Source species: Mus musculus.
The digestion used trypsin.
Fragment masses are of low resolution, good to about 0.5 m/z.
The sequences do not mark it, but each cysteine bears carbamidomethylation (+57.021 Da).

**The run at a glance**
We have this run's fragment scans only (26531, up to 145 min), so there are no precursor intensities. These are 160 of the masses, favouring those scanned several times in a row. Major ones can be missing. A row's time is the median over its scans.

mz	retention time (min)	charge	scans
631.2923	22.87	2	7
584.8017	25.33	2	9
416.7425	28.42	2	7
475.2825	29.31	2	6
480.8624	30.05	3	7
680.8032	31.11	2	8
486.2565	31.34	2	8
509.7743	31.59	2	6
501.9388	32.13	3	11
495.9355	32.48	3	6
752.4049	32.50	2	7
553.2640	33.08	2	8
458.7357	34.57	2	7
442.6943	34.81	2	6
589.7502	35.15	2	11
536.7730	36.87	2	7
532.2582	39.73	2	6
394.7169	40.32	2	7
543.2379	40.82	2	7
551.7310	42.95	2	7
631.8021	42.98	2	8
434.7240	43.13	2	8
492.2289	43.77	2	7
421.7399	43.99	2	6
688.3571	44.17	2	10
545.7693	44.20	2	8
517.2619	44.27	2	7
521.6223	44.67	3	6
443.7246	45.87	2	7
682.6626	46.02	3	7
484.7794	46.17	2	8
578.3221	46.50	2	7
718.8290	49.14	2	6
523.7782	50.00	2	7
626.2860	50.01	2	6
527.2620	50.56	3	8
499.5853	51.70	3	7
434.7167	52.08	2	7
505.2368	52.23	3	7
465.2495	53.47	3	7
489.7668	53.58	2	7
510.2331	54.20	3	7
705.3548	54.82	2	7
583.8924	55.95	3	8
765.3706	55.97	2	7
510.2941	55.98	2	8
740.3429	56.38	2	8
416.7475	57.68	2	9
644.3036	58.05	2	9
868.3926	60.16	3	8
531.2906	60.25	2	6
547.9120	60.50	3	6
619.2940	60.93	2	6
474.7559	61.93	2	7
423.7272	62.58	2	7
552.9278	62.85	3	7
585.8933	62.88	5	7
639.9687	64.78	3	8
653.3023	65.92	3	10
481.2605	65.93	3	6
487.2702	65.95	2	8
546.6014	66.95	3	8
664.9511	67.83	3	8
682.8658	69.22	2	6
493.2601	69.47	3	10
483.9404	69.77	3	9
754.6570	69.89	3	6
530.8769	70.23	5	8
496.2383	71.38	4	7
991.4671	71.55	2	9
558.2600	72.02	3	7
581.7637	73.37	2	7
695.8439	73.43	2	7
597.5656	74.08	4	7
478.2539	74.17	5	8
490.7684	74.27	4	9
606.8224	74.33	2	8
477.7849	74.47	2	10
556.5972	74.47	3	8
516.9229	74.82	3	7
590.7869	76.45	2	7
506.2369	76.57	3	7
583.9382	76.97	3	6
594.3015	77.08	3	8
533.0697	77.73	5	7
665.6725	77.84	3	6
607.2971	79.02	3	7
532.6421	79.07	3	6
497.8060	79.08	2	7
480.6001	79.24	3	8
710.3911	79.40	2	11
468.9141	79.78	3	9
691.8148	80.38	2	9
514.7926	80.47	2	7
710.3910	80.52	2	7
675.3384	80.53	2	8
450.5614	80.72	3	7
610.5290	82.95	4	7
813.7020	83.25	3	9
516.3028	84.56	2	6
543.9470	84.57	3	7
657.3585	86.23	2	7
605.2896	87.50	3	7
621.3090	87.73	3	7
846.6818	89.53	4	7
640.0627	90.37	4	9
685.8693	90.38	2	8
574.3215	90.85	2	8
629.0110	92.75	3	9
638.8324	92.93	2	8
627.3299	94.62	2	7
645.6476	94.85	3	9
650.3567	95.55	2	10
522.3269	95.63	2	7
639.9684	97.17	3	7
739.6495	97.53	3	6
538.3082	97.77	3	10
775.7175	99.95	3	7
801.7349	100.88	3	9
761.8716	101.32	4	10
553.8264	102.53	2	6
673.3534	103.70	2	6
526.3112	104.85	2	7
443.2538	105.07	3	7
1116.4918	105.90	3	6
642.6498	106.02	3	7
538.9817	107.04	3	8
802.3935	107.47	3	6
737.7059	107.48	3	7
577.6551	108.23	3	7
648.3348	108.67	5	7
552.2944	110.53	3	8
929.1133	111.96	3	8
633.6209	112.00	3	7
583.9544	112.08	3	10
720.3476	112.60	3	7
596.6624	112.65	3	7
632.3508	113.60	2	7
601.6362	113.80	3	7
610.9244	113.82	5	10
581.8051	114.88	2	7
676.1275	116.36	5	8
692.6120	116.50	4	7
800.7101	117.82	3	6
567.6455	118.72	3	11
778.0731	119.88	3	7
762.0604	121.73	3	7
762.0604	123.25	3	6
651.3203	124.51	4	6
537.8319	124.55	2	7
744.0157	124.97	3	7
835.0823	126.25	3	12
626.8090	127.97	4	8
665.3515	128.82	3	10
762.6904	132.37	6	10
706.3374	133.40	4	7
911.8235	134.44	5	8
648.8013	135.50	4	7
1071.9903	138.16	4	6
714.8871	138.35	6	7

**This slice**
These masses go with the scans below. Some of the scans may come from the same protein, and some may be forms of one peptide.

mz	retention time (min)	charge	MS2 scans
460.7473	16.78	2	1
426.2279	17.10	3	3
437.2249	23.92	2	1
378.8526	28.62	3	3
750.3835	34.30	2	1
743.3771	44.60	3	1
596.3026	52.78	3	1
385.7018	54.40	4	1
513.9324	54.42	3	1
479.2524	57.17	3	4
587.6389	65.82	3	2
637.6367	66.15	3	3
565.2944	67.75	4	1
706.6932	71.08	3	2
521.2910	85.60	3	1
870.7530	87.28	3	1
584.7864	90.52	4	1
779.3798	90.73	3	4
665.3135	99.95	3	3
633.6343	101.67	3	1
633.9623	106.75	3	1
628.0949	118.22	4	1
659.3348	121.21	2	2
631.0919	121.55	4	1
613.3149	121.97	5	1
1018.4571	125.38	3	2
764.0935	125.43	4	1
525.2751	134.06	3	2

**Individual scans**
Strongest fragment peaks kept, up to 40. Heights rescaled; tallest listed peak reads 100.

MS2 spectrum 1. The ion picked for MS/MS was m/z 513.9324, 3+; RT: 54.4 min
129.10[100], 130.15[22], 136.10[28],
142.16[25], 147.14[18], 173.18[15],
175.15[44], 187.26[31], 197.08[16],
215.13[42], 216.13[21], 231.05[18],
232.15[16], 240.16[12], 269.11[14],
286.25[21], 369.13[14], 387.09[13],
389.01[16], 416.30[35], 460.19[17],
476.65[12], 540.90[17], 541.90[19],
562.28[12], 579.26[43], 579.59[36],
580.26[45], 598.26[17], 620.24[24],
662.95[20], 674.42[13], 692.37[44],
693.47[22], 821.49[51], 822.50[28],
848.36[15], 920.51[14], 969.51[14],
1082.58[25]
Peak assignments:
175.15	y1 +R
416.30	y3 +IK
579.26	y4 +Y
692.37	y5 +I
821.49	y6 +E
920.51	y7 +V
540.90	y8++ +C
598.26	y9++ +D
662.95	y10++ +E
173.18	b3++ +SKE
460.19	b4 +D
231.05	b4++
620.24	b5 +C
848.36	b7 +VE
286.25	y2-NH3
562.28	y4-NH3
674.42	y5-H2O or b11-H2O++
136.10	imm(Y)
693.47	y5 isotope
822.50	y6 isotope
Top hit: SKEDCVEIYIKR
Confidence: very strong, 99%
From: L-selectin (Sell, P18337)

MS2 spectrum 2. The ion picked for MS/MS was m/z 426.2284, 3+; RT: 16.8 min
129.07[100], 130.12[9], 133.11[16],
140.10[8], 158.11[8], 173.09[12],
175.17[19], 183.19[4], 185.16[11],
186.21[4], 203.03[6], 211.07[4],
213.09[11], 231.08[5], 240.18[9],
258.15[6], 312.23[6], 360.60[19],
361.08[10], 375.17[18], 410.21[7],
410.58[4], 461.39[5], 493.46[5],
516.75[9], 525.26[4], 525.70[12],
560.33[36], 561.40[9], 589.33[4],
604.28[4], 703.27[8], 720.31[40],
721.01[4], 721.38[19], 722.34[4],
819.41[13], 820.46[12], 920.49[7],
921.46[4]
Peak assignments:
175.17	y1 +R
375.17	y3 +AE
560.33	y5 +GK
720.31	y6 +C
360.60	y6++
819.41	y7 +V
410.21	y7++
920.49	y8 +T
525.70	y9++ +E
589.33	y10++ +K
158.11	y1-NH3
703.27	y6-NH3
211.07	b2-NH3
561.40	y5 isotope
921.46	y8 isotope
Top hit: VKETVCGKAER
Confidence: very strong, 99%
From: Cathelicidin antimicrobial peptide (Camp, P51437)

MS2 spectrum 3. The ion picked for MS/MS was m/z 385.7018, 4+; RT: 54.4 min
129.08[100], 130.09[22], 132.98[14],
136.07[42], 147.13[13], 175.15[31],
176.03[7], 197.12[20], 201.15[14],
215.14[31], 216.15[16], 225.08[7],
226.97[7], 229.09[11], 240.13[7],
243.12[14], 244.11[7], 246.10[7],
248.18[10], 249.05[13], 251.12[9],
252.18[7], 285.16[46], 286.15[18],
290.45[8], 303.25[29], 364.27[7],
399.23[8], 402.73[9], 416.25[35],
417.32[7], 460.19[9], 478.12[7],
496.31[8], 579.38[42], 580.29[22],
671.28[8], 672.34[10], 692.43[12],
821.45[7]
Same neutral mass as scan 1, at another charge and at about the same time. The peaks in common include scan 1's b4, y1, y3, y4, y5 and y6.
Peak assignments:
175.15	y1 +R
303.25	y2 +K
416.25	y3 +I
579.38	y4 +Y
290.45	y4++
692.43	y5 +I
821.45	y6 +E
460.19	b4
285.16	y2-H2O
399.23	y9+++ or y3-NH3
402.73	y6-NH3++ or y6-H2O++
136.07	imm(Y)
417.32	y3 isotope
580.29	y4 isotope
Top hit: SKEDCVEIYIKR
Confidence: very strong, 99%
From: L-selectin (Sell, P18337)

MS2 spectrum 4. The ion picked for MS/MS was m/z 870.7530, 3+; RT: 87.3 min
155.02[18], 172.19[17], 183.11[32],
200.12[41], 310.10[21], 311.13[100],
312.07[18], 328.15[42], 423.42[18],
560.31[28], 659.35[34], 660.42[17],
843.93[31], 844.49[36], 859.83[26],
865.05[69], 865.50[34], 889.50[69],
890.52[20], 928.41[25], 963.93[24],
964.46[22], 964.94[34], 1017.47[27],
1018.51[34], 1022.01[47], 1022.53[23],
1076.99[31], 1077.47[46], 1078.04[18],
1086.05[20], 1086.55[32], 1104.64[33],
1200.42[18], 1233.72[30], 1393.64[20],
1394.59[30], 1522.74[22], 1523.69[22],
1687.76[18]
Peak assignments:
560.31	y5
659.35	y6 +V
889.50	y8 +TE
1017.47	y9 +K
1104.64	y10 +S
1233.72	y11 +E
1393.64	y12 +C
1522.74	y13 +E
928.41	y16++ +GIY
963.93	y17++ +A
200.12	b2 +QA
328.15	b3 +Q
1086.55	y10-H2O
183.11	b2-NH3
310.10	b3-H2O
311.13	b3-NH3
172.19	a2
865.05	precursor-H2O+++
660.42	y6 isotope
890.52	y8 isotope
1523.69	y13 isotope
Top hit: QAQLQDAGIYECESKTEVGSQLR
Confidence: very strong, 99%
From: Vascular cell adhesion protein 1 (Vcam1, P29533)

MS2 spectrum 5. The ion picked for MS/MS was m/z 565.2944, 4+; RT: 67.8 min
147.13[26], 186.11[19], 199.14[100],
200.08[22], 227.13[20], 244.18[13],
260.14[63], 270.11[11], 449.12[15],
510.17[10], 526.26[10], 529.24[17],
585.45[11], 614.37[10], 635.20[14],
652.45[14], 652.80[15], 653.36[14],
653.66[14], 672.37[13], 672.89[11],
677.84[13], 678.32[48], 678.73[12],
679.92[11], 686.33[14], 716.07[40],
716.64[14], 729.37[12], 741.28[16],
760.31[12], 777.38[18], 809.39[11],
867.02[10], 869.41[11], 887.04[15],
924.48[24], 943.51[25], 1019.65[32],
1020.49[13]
Peak assignments:
147.13	y1 +K
260.14	y2 +L
529.24	y5 +GPD
777.38	y7 +TF
1019.65	y10 +GGK
510.17	y10++
652.80	y12++ +FH
809.39	y15++ +KAD
867.02	y16++ +D
678.32	y19+++ +GQN
716.07	y20+++ +I
227.13	b2 +LI
526.26	b5 +GQN
741.28	b14++
760.31	y7-NH3
199.14	a2
1020.49	y10 isotope
Top hit: LIGQNDKADFHGGKTFGPDLK
Confidence: very strong, 99%
From: Alpha-2-antiplasmin (Serpinf2, Q61247)

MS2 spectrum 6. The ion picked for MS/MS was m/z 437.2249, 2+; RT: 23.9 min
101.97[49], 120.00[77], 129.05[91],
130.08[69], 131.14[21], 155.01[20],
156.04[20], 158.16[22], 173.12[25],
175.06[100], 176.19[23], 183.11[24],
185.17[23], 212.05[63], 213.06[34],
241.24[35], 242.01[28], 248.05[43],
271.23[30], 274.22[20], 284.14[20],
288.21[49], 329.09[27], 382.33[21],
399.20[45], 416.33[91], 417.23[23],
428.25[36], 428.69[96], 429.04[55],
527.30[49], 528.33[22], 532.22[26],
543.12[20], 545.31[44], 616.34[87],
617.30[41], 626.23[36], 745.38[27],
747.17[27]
Peak assignments:
175.06	y1 +R
288.21	y2 +L
416.33	y3 +Q
545.31	y4 +E
616.34	y5 +A
745.38	y6 +E
329.09	b3 +QEA
158.16	y1-NH3
271.23	y2-NH3
428.25	precursor-H2O++
417.23	y3 isotope
617.30	y5 isotope
Top hit: QEAEQLR
Confidence: strong, 90%

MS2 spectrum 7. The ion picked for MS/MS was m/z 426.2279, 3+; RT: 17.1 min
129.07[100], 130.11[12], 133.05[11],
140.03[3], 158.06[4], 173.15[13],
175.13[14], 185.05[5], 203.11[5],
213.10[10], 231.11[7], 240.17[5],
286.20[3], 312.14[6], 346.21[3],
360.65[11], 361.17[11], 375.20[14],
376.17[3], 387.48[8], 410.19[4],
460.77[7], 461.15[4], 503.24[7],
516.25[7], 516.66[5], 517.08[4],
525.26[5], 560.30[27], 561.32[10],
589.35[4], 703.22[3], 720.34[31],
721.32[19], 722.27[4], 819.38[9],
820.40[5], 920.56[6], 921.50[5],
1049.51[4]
The same precursor as scan 2 and at about the same time. Shared peaks include scan 2's y5, y6, y6++, y7, y7++, y8, y9++ and y10++.
Peak assignments:
175.13	y1 +R
375.20	y3 +AE
503.24	y4 +K
560.30	y5 +G
720.34	y6 +C
360.65	y6++
819.38	y7 +V
410.19	y7++
920.56	y8 +T
460.77	y8++
1049.51	y9 +E
525.26	y9++
589.35	y10++ +K
158.06	y1-NH3
286.20	y2-H2O
516.25	y9-H2O++
376.17	y3 isotope
561.32	y5 isotope
721.32	y6 isotope
820.40	y7 isotope
921.50	y8 isotope
Top hit: VKETVCGKAER
Confidence: very strong, 99%
From: Cathelicidin antimicrobial peptide (Camp, P51437)

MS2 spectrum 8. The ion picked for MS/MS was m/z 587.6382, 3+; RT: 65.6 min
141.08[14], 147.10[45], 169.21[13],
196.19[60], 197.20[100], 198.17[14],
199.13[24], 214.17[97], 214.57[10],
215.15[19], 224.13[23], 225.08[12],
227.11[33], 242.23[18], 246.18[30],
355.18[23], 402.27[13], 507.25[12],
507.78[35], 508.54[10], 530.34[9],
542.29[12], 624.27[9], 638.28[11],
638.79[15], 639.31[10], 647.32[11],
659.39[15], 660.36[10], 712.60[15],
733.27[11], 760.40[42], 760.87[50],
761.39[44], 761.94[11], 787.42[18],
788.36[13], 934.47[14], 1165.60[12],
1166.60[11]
Peak assignments:
147.10	y1 +K
246.18	y2 +V
402.27	y4 +GV
530.34	y5 +Q
659.39	y6 +E
787.42	y7 +K
934.47	y8 +F
1165.60	y10 +CA
647.32	y11++ +Q
760.87	y13++ +PE
507.25	y13+++
242.23	b2 +QL
638.28	y11-H2O++
224.13	b2-H2O
214.17	a2
1166.60	y10 isotope
Top hit: QLPEQCAFKEQGVVK
Confidence: very strong, 99%
From: Cathelicidin antimicrobial peptide (Camp, P51437)

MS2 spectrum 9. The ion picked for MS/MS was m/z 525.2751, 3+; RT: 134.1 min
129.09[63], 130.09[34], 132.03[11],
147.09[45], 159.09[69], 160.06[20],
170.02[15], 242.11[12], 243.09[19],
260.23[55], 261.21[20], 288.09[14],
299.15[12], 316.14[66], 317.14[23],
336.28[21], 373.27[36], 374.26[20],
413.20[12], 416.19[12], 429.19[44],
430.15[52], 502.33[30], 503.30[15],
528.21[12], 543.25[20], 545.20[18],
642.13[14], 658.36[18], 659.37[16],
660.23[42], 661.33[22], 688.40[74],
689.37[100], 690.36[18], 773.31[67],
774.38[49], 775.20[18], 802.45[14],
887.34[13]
Peak assignments: none made
Top hit: not identified

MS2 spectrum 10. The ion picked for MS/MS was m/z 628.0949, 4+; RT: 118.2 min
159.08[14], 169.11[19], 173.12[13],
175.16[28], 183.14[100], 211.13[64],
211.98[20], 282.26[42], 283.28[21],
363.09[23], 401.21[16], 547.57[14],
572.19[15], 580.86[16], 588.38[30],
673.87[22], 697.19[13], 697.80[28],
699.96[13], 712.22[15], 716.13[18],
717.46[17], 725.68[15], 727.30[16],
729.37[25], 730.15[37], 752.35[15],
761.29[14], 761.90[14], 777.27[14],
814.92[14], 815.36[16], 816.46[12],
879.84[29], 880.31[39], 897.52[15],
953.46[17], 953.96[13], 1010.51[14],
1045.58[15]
Peak assignments:
175.16	y1 +R
588.38	y5
897.52	y8 +GDH
815.36	y14++
879.84	y15++ +K
697.19	y18+++ +ALF
211.13	b2 +LP
752.35	b7
183.14	a2
880.31	b8 or y8-NH3
Top hit: LPLPALFKLDNQDFGDHATLKR
Confidence: very strong, 99%
From: Alpha-2-antiplasmin (Serpinf2, Q61247)

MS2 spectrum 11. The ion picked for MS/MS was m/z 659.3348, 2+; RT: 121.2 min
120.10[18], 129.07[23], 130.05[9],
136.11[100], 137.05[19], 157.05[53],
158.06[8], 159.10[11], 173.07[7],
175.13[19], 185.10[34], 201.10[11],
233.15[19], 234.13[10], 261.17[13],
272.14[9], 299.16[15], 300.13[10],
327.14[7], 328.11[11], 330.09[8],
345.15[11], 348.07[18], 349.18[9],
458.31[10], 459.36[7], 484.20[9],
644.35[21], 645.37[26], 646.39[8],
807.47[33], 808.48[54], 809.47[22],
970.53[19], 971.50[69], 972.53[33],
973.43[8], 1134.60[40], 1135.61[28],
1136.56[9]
Peak assignments:
175.13	y1 +R
345.15	y3 +GI
458.31	y4 +I
644.35	y5 +W
807.47	y6 +Y
970.53	y7 +Y
185.10	b2 +SP
348.07	b3 +Y
327.14	y3-H2O
328.11	y3-NH3
330.09	b3-H2O
157.05	a2
136.11	imm(Y)
159.10	imm(W)
Top hit: SPYYYWIGIR
Confidence: very strong, 99%
From: L-selectin (Sell, P18337)

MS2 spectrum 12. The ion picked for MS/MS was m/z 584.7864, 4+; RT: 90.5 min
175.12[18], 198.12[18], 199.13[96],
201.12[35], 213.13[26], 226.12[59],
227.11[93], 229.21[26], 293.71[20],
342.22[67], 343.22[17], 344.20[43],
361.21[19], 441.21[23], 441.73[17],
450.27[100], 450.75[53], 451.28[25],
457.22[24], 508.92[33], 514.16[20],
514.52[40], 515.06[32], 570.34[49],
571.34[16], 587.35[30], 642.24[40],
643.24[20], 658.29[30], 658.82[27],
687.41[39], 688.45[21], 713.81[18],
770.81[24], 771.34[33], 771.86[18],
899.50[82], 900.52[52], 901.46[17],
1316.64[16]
Peak assignments:
175.12	y1 +R
361.21	y3 +SV
293.71	y5++ +PK
687.41	y6 +T
899.50	y8 +PD
450.27	y8++
658.29	y12++
771.34	y14++ +PQ
514.52	y14+++
227.11	b2 +LL
342.22	b3 +D
570.34	b5 +LD
199.13	a2
344.20	y6++ or y3-NH3
713.81	y13-NH3++ or y13-H2O++
571.34	b5 isotope
688.45	y6 isotope
900.52	y8 isotope
Top hit: LLDLDPEPQGDEDPDTPKSVR
Confidence: very strong, 99%
From: Cathelicidin antimicrobial peptide (Camp, P51437)

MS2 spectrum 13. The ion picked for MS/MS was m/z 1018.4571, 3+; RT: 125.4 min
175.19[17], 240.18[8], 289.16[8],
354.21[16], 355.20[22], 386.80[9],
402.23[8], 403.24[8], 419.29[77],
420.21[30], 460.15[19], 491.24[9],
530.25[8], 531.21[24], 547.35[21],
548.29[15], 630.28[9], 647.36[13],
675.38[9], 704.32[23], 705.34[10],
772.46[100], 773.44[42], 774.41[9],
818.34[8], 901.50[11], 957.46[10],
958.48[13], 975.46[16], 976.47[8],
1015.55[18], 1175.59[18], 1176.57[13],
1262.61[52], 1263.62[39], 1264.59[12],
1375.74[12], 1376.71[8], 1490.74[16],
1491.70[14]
Peak assignments:
175.19	y1 +R
419.29	y3 +PF
547.35	y4 +Q
675.38	y6 +GA
772.46	y7 +P
386.80	y7++
901.50	y8 +E
1015.55	y9 +N
1175.59	y10 +C
1262.61	y11 +S
1375.74	y12 +I
1490.74	y13 +D
289.16	b2 +QC
647.36	b6
975.46	b9 +TLN
460.15	b4-NH3
530.25	b5-H2O
531.21	b5-NH3
630.28	b6-NH3
957.46	b9-H2O
958.48	b9-NH3
402.23	b3-H2O or y3-NH3
773.44	y7 isotope
976.47	b9 isotope
1176.57	y10 isotope
1263.62	y11 isotope
1376.71	y12 isotope
1491.70	y13 isotope
Top hit: QCMGAVTLNPAADSFDISCNEPGAQPFR
Confidence: very strong, 99%
From: Cathelicidin antimicrobial peptide (Camp, P51437)

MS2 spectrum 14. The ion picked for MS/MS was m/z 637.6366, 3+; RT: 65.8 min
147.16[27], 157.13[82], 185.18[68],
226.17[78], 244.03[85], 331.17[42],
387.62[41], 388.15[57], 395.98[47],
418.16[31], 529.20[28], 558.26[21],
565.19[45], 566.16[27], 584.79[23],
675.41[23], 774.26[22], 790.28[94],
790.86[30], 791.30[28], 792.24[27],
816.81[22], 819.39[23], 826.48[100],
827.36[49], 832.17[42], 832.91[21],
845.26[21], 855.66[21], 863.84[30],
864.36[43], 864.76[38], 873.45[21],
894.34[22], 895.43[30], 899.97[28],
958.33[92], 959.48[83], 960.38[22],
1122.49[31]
Peak assignments:
147.16	y1 +K
244.03	y2 +P
331.17	y3 +S
418.16	y4 +S
565.19	y5 +F
790.28	y7 +PQ
864.36	y14++
185.18	b2 +LA
958.33	b8
790.86	b13++
226.17	y2-H2O
675.41	y6-H2O
157.13	a2
Top hit: LAPRM(ox)EEDYPQFSSPK
Confidence: very strong, 99%
From: Alpha-2-antiplasmin (Serpinf2, Q61247)

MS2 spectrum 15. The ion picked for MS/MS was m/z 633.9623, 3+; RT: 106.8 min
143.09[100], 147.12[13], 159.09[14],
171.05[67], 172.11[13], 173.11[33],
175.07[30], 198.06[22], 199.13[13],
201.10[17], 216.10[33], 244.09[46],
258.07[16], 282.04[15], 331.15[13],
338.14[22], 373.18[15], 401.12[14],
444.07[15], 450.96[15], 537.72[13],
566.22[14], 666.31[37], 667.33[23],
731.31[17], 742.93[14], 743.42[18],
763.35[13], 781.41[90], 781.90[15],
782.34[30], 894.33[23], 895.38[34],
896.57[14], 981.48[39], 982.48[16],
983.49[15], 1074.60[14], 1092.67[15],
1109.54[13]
Peak assignments:
175.07	y1 +R
338.14	y2 +Y
666.31	y5 +TNL
781.41	y6 +D
894.33	y7 +L
981.48	y8 +S
1109.54	y9 +Q
171.05	b2 +AV
401.12	b4 +DD
201.10	b4++
781.90	b14++
763.35	y6-H2O
143.09	a2
258.07	a3
982.48	y8 isotope
Top hit: AVDDFN(deam)QQSLDTNLYR
Confidence: very weak, 30%
Alternatives: AVDDFNQ(deam)QSLDTNLYR, very weak, 5%
The peaks do not settle the modification site.
From: Cathelicidin antimicrobial peptide (Camp, P51437), if the peptide is right

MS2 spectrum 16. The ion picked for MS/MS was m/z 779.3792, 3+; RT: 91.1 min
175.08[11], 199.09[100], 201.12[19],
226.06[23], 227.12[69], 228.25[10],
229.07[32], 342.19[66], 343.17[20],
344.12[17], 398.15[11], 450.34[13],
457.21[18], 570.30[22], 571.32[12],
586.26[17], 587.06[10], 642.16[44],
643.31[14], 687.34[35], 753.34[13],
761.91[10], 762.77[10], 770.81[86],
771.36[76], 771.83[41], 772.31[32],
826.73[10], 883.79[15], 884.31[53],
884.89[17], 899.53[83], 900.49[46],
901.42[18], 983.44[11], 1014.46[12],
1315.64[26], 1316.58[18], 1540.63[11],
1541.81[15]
Same neutral mass as scan 12, in a different charge state. The peaks in common include scan 12's b2, b3, b5, y1, y6, y8 and y8++.
Peak assignments:
175.08	y1 +R
586.26	y5
687.34	y6 +T
899.53	y8 +PD
450.34	y8++
1014.46	y9 +D
1315.64	y12 +GDE
1540.63	y14 +PQ
770.81	y14++
884.31	y16++ +PE
227.12	b2 +LL
342.19	b3 +D
570.30	b5 +LD
761.91	y14-H2O++
199.09	a2
900.49	y8 isotope
1316.58	y12 isotope
Top hit: LLDLDPEPQGDEDPDTPKSVR
Confidence: very strong, 99%
From: Cathelicidin antimicrobial peptide (Camp, P51437)

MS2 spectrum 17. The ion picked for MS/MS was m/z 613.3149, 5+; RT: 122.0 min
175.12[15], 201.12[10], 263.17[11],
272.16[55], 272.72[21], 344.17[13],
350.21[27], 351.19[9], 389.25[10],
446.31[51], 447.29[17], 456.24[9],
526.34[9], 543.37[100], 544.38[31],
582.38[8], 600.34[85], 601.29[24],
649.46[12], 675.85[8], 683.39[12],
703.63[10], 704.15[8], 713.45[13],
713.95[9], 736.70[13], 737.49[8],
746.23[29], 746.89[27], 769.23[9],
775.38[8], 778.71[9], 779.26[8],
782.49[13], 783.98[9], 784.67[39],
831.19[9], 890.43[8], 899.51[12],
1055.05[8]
Peak assignments:
175.12	y1 +R
389.25	y3 +TI
446.31	y4 +G
543.37	y5 +P
272.16	y5++
600.34	y6 +G
713.45	y7 +L
350.21	b3 +VLH
831.19	b15++
899.51	b16++ +H
703.63	b18+++ +FY
746.23	b19+++ +Q
526.34	y5-NH3
582.38	y6-H2O
890.43	b16-H2O++
351.19	b3 isotope
447.29	y4 isotope
544.38	y5 isotope
601.29	y6 isotope
Top hit: VLHMNTGSCLPHLLSHFYQNLGPGTIR
Confidence: strong, 90%
From: Alpha-2-antiplasmin (Serpinf2, Q61247)

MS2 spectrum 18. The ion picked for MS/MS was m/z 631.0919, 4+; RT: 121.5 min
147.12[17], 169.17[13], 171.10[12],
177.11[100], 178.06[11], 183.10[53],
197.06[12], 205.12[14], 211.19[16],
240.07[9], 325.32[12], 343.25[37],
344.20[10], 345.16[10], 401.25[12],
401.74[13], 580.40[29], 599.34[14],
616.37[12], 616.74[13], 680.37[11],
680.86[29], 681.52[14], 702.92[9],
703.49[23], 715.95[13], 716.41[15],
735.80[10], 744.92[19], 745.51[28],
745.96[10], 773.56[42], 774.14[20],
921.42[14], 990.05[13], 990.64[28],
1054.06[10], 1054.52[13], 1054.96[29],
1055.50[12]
Peak assignments:
147.12	y1 +K
343.25	y3 +PV
599.34	y6 +GAK
616.37	y11++
990.05	y17++
1054.52	y18++ +K
205.12	b2 +GF
990.64	b17++
325.32	y3-H2O
177.11	a2
680.37	y12++ or b12-H2O++
744.92	y13++ or b13-H2O++
773.56	b7 or y20+++
Top hit: GFPIKDDFLEQSERLFGAKPVK
Confidence: very strong, 99%
From: Alpha-2-antiplasmin (Serpinf2, Q61247)

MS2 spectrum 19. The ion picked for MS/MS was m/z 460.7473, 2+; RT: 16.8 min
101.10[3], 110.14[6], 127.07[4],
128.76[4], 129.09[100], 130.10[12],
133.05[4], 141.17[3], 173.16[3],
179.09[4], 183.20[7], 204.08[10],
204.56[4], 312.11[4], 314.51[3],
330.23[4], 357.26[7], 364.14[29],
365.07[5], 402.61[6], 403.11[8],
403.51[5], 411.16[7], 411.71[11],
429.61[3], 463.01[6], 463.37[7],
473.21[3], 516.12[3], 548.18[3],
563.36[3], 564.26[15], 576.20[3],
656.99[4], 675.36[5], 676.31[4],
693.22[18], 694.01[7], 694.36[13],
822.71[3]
Relative to scan 7, the neutral mass is about 356.18 Da lighter. Shifted by that mass: scan 7's y5 to 204.08 (y2 here), y6 to 364.14 (y3 here), y7 to 463.37 (y4 here), y8 to 564.26 (y5 here), y9 to 693.22 (y6 here).
Peak assignments:
204.08	y2 +GK
364.14	y3 +C
463.37	y4 +V
564.26	y5 +T
693.22	y6 +E
411.71	y7++ +K
357.26	b3 +VKE
129.09	y1-H2O
675.36	y6-H2O
365.07	y3 isotope
Top hit: VKETVCGK
Confidence: very strong, 99%
From: Cathelicidin antimicrobial peptide (Camp, P51437)

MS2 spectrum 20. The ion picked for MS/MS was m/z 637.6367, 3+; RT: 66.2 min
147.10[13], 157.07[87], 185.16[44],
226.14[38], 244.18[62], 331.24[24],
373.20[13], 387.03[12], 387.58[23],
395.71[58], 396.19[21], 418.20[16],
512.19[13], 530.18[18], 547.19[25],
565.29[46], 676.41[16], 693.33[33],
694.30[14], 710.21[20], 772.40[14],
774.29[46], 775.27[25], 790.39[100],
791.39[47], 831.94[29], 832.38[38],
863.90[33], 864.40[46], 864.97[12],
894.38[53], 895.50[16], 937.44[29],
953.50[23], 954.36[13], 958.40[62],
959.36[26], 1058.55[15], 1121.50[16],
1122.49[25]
Same precursor as scan 14 and at about the same time. The peaks in common include scan 14's b8, y1, y2, y3, y4, y5, y7 and y14++.
Peak assignments:
147.10	y1 +K
244.18	y2 +P
331.24	y3 +S
418.20	y4 +S
565.29	y5 +F
693.33	y6 +Q
790.39	y7 +P
395.71	y7++
953.50	y8 +Y
863.90	y14++
185.16	b2 +LA
958.40	b8
1121.50	b9 +Y
226.14	y2-H2O
676.41	y6-NH3
772.40	y7-H2O
157.07	a2
694.30	y6 isotope
791.39	y7 isotope
954.36	y8 isotope
959.36	b8 isotope
Top hit: LAPRM(ox)EEDYPQFSSPK
Confidence: very strong, 99%
From: Alpha-2-antiplasmin (Serpinf2, Q61247)

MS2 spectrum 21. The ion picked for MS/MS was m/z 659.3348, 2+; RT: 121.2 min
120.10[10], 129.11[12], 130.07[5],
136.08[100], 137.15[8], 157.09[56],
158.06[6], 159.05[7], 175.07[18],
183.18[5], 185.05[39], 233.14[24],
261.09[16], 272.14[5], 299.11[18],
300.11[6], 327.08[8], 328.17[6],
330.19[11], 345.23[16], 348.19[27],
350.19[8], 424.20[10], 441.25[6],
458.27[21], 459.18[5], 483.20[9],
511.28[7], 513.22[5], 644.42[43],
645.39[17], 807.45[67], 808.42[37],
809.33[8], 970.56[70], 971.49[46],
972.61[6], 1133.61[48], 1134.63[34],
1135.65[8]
The same precursor as scan 11 and at about the same time. Shared peaks include that scan's b2, b3, y1, y3, y4, y5, y6 and y7.
Peak assignments:
175.07	y1 +R
345.23	y3 +GI
458.27	y4 +I
644.42	y5 +W
807.45	y6 +Y
970.56	y7 +Y
1133.61	y8 +Y
185.05	b2 +SP
348.19	b3 +Y
511.28	b4 +Y
441.25	y4-NH3
330.19	b3-H2O
157.09	a2
483.20	a4
136.08	imm(Y)
159.05	imm(W)
459.18	y4 isotope
645.39	y5 isotope
808.42	y6 isotope
971.49	y7 isotope
1134.63	y8 isotope
Top hit: SPYYYWIGIR
Confidence: very strong, 99%
From: L-selectin (Sell, P18337)

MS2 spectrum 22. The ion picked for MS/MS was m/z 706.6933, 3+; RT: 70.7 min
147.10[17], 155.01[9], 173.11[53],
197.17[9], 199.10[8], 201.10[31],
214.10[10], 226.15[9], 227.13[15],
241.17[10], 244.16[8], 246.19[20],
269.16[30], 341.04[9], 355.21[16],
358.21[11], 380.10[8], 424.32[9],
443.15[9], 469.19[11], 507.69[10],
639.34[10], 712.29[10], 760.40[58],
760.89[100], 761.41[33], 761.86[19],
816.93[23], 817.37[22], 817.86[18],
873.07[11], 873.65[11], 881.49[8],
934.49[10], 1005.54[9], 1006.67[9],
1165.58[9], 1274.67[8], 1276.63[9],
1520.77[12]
Against scan 8, the neutral mass is about 357.17 Da heavier. The peaks in common include scan 8's y1, y2, y8, y10 and y13++.
Peak assignments:
147.10	y1 +K
246.19	y2 +V
934.49	y8
1005.54	y9 +A
1165.58	y10 +C
712.29	y12++ +EQ
760.40	y13++ +P
816.93	y14++ +L
201.10	b2 +AE
358.21	b3 +R(cit)
1276.63	y11-NH3
469.19	b4-NH3
173.11	a2
Top hit: AER(cit)QLPEQCAFKEQGVVK
Confidence: very strong, 99%
From: Cathelicidin antimicrobial peptide (Camp, P51437)

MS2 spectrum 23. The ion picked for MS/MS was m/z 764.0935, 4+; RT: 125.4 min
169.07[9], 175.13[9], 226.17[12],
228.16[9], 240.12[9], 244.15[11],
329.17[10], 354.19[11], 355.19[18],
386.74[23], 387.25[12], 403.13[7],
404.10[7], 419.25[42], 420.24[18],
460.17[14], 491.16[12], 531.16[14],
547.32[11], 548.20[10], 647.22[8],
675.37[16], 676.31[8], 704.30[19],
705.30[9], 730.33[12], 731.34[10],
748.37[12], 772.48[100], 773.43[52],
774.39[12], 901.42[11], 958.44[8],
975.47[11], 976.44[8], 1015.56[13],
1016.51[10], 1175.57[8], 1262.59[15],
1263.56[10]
Same neutral mass as scan 13, at another charge and at about the same time. Shared peaks include that scan's y4, y6, y7, y7++, y8, y9, y10 and y11.
Peak assignments:
175.13	y1 +R
419.25	y3 +PF
547.32	y4 +Q
675.37	y6 +GA
772.48	y7 +P
386.74	y7++
901.42	y8 +E
1015.56	y9 +N
1175.57	y10 +C
1262.59	y11 +S
647.22	b6
748.37	b7 +T
975.47	b9 +LN
403.13	b3-NH3
460.17	b4-NH3
531.16	b5-NH3
730.33	b7-H2O
958.44	b9-NH3
676.31	y6 isotope
773.43	y7 isotope
976.44	b9 isotope
1016.51	y9 isotope
1263.56	y11 isotope
Top hit: QCMGAVTLNPAADSFDISCNEPGAQPFR
Confidence: very strong, 99%
From: Cathelicidin antimicrobial peptide (Camp, P51437)

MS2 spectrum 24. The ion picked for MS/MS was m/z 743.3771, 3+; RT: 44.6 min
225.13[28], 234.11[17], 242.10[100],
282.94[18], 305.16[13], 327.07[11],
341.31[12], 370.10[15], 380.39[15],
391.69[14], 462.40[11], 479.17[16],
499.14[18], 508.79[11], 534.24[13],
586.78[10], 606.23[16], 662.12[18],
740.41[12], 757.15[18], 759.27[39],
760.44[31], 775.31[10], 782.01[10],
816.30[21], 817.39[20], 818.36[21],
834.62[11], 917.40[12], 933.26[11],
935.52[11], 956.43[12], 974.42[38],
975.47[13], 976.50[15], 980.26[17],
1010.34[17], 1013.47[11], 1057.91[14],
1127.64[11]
Peak assignments:
234.11	y2 +SK
305.16	y3 +A
534.24	y6 +GTA
759.27	y9 +PGA
380.39	y9++
816.30	y10 +G
917.40	y11 +T
974.42	y12 +G
1057.91	y22++
242.10	b2 +LQ
341.31	b3 +V
740.41	b7
956.43	y12-H2O
935.52	y20-H2O++
225.13	b2-NH3
775.31	b15-NH3++ or b15-H2O++
975.47	y12 isotope
Top hit: LQVAKAEEEQQGTGPGAGTAASK
Confidence: very strong, 99%
From: Rho GTPase-activating protein 45 (Arhgap45, Q3TBD2)

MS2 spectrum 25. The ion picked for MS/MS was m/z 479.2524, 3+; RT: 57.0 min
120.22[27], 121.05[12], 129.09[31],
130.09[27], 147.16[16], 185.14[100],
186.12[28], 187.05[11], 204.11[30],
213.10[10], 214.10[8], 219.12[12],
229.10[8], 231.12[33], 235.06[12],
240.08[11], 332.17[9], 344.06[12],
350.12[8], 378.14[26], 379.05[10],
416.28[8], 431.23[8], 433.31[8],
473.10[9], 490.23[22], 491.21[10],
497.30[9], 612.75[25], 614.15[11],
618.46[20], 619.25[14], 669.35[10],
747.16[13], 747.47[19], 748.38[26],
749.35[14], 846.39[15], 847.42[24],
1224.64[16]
Peak assignments: none made
Top hit: no reliable match

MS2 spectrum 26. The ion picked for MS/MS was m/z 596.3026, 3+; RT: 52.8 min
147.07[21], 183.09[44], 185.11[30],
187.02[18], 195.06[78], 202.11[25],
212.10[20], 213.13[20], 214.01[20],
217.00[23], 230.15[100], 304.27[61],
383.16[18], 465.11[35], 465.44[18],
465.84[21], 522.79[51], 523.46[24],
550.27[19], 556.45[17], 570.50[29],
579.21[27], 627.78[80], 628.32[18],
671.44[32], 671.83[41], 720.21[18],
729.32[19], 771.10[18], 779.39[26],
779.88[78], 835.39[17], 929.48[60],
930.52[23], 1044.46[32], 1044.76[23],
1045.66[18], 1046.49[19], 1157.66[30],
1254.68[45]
Peak assignments:
147.07	y1 +K
929.48	y9
465.11	y9++
1044.46	y10 +N(deam)
522.79	y10++
1157.66	y11 +L
579.21	y11++
1254.68	y12 +P
627.78	y12++
671.83	y13++ +S
729.32	y14++ +D
779.88	y15++ +T
230.15	b2 +TQ
570.50	y11-H2O++
212.10	b2-H2O
202.11	a2
930.52	y9 isotope
Top hit: TQTDSPLN(deam)GVVRNEGAK
Confidence: strong, 90%
Alternatives: TQTDSPLNGVVRN(deam)EGAK, very weak, 5%
The peaks do not settle the modification site.
From: Vascular cell adhesion protein 1 (Vcam1, P29533)

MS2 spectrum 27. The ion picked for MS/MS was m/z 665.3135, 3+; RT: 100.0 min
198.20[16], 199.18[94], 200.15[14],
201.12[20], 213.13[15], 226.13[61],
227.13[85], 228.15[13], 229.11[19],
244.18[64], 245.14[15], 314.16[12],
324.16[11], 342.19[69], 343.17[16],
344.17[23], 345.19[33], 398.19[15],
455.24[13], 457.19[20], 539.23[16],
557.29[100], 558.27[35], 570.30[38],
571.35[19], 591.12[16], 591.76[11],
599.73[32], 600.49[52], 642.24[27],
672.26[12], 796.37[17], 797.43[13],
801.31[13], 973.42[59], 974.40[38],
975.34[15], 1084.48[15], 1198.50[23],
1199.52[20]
Relative to scan 16, the neutral mass is about 342.20 Da lighter. Recurring here: that scan's b2, b3 and b5. Moved by the same mass: that scan's y5 to 244.18 (y2 here), y6 to 345.19 (y3 here), y8 to 557.29 (y5 here), y9 to 672.26 (y6 here), y12 to 973.42 (y9 here).
Peak assignments:
244.18	y2 +PK
345.19	y3 +T
557.29	y5 +PD
672.26	y6 +D
801.31	y7 +E
973.42	y9 +GD
1198.50	y11 +PQ
599.73	y11++
227.13	b2 +LL
342.19	b3 +D
455.24	b4 +L
570.30	b5 +D
796.37	b7 +PE
226.13	y2-H2O
539.23	y5-H2O
324.16	b3-H2O
199.18	a2
314.16	a3
558.27	y5 isotope
571.35	b5 isotope
974.40	y9 isotope
1199.52	y11 isotope
Top hit: LLDLDPEPQGDEDPDTPK
Confidence: very strong, 99%
From: Cathelicidin antimicrobial peptide (Camp, P51437)

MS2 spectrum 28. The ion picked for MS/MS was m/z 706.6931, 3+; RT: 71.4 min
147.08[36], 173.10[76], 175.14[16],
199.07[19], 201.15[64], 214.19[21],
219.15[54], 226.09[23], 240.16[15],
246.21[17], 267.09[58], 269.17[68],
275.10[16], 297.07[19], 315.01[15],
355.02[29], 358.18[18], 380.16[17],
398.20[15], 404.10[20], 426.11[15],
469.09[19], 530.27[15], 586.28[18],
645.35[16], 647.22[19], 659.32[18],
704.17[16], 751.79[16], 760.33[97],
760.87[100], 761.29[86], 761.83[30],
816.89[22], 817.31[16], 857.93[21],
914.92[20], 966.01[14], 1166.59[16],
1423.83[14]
The same precursor as scan 22. A modification may sit on another residue here, which would move the fragments between the two sites. Shared peaks include that scan's b2, y1, y2, y13++ and y14++.
Peak assignments:
147.08	y1 +K
246.21	y2 +V
530.27	y5 +QGV
659.32	y6 +E
647.22	y11++
760.87	y13++ +PE
816.89	y14++ +L
201.15	b2 +AE
1166.59	b10-H2O
173.10	a2
469.09	b4-NH3 or y12-H2O+++
Top hit: AERQ(deam)LPEQCAFKEQGVVK
Confidence: moderate, 80%
Alternatives: AERQLPEQ(deam)CAFKEQGVVK, very weak, 10%
From: Cathelicidin antimicrobial peptide (Camp, P51437)

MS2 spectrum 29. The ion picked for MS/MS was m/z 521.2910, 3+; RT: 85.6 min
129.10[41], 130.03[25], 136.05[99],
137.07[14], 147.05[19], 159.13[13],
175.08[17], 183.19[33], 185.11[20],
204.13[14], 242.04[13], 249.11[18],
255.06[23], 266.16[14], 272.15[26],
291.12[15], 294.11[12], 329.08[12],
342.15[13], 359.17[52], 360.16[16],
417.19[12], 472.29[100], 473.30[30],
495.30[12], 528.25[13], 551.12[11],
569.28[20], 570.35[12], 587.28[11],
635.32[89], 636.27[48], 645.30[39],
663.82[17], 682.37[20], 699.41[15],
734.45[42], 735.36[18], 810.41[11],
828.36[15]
Peak assignments:
175.08	y1 +R
272.15	y2 +P
359.17	y3 +S
472.29	y4 +I
635.32	y5 +Y
734.45	y6 +V
587.28	b5
294.11	b5++
828.36	b7 +LQ
569.28	b5-H2O
682.37	b6-H2O
810.41	b7-H2O
136.05	imm(Y)
360.16	y3 isotope
473.30	y4 isotope
636.27	y5 isotope
735.36	y6 isotope
Top hit: ETVKELQVYISPR
Confidence: very strong, 99%
From: Vascular cell adhesion protein 1 (Vcam1, P29533)

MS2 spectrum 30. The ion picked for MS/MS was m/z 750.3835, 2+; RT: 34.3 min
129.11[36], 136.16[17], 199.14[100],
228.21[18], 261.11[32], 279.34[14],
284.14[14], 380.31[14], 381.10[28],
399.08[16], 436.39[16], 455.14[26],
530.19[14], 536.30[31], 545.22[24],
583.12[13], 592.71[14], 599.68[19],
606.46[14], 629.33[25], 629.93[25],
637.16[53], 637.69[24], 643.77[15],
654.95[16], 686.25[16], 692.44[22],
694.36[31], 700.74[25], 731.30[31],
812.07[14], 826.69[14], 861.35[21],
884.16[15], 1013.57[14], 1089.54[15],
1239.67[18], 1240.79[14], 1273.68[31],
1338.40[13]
Peak assignments:
261.11	y3 +GGK
545.22	y5 +FH
731.30	y7 +AD
1273.68	y12
637.16	y12++
284.14	b3 +LIG
1239.67	b11
129.11	y1-H2O
381.10	y4-NH3
199.14	a2
1240.79	b11 isotope
Top hit: LIGQNDKADFHGGK
Confidence: strong, 90%
From: Alpha-2-antiplasmin (Serpinf2, Q61247)

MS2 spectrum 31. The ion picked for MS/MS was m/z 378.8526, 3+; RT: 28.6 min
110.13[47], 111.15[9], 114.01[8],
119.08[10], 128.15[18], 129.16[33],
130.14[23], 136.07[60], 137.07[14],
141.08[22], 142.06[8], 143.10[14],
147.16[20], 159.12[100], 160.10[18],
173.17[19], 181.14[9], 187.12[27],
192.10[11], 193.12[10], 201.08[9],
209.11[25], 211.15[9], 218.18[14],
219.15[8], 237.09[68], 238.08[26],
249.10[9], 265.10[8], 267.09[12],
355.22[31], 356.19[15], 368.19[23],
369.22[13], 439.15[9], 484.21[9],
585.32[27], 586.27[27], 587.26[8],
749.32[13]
Peak assignments: none made
Top hit: unknown

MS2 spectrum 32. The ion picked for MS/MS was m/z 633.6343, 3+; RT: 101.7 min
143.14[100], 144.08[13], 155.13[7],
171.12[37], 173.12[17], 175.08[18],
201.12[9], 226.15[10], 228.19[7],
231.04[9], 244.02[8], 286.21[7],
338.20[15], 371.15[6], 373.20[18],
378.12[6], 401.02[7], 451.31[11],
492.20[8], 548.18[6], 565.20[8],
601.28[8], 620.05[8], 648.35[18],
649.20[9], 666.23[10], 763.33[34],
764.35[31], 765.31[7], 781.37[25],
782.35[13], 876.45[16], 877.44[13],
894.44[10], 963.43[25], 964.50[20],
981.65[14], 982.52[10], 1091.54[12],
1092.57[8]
Peak assignments:
175.08	y1 +R
338.20	y2 +Y
451.31	y3 +L
226.15	y3++
565.20	y4 +N
666.23	y5 +T
781.37	y6 +D
894.44	y7 +L
171.12	b2 +AV
286.21	b3 +D
401.02	b4 +D
201.12	b4++
548.18	b5 +F
648.35	y5-H2O
763.33	y6-H2O
876.45	y7-H2O
1091.54	y9-H2O
143.14	a2
373.20	a4
649.20	y5-H2O isotope
782.35	y6 isotope
Top hit: AVDDFNQQSLDTNLYR
Confidence: very strong, 99%
From: Cathelicidin antimicrobial peptide (Camp, P51437)

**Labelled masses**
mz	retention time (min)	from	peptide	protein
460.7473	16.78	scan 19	VKETVCGK	Camp
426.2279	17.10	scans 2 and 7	VKETVCGKAER	Camp
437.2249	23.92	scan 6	QEAEQLR	-
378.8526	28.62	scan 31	unknown	-
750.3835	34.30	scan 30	LIGQNDKADFHGGK	Serpinf2
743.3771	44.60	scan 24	LQVAKAEEEQQGTGPGAGTAASK	Arhgap45
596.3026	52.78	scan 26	TQTDSPLN(deam)GVVRNEGAK (site uncertain)	Vcam1
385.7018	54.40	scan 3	SKEDCVEIYIKR	Sell
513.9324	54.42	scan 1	SKEDCVEIYIKR	Sell
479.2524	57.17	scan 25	unknown	-
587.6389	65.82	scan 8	QLPEQCAFKEQGVVK	Camp
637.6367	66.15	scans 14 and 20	LAPRM(ox)EEDYPQFSSPK	Serpinf2
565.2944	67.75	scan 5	LIGQNDKADFHGGKTFGPDLK	Serpinf2
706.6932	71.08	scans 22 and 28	AER(cit)QLPEQCAFKEQGVVK	Camp
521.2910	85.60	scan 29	ETVKELQVYISPR	Vcam1
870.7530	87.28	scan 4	QAQLQDAGIYECESKTEVGSQLR	Vcam1
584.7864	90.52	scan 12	LLDLDPEPQGDEDPDTPKSVR	Camp
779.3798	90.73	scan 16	LLDLDPEPQGDEDPDTPKSVR	Camp
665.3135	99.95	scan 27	LLDLDPEPQGDEDPDTPK	Camp
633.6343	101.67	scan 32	AVDDFNQQSLDTNLYR	Camp
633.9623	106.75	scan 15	AVDDFN(deam)QQSLDTNLYR (only a guess)	Camp, if the peptide is right
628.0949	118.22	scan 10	LPLPALFKLDNQDFGDHATLKR	Serpinf2
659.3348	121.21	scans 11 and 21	SPYYYWIGIR	Sell
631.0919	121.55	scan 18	GFPIKDDFLEQSERLFGAKPVK	Serpinf2
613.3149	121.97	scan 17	VLHMNTGSCLPHLLSHFYQNLGPGTIR	Serpinf2
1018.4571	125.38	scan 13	QCMGAVTLNPAADSFDISCNEPGAQPFR	Camp
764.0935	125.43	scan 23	QCMGAVTLNPAADSFDISCNEPGAQPFR	Camp
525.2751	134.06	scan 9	unknown	-

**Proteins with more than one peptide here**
- Scans 1, 3, 11 and 21: 2 peptides of L-selectin (Sell, P18337). These scans cover residues 83-92 and 124-135 of its 372 residues.
- Scans 2, 7, 8, 12, 13, 16, 19, 22, 23, 27, 28 and 32: 8 peptides of Cathelicidin antimicrobial peptide (Camp, P51437). These scans cover residues 39-75 and 78-131 of its 172 residues. Scan 15 may belong here too.
- Scans 4, 26 and 29: 3 peptides of Vascular cell adhesion protein 1 (Vcam1, P29533). These scans cover residues 212-224, 349-365 and 657-679 of its 739 residues.
- Scans 5, 10, 14, 17, 18, 20 and 30: 6 peptides of Alpha-2-antiplasmin (Serpinf2, Q61247). These scans cover residues 44-65, 135-161, 171-192 and 455-491 of its 491 residues.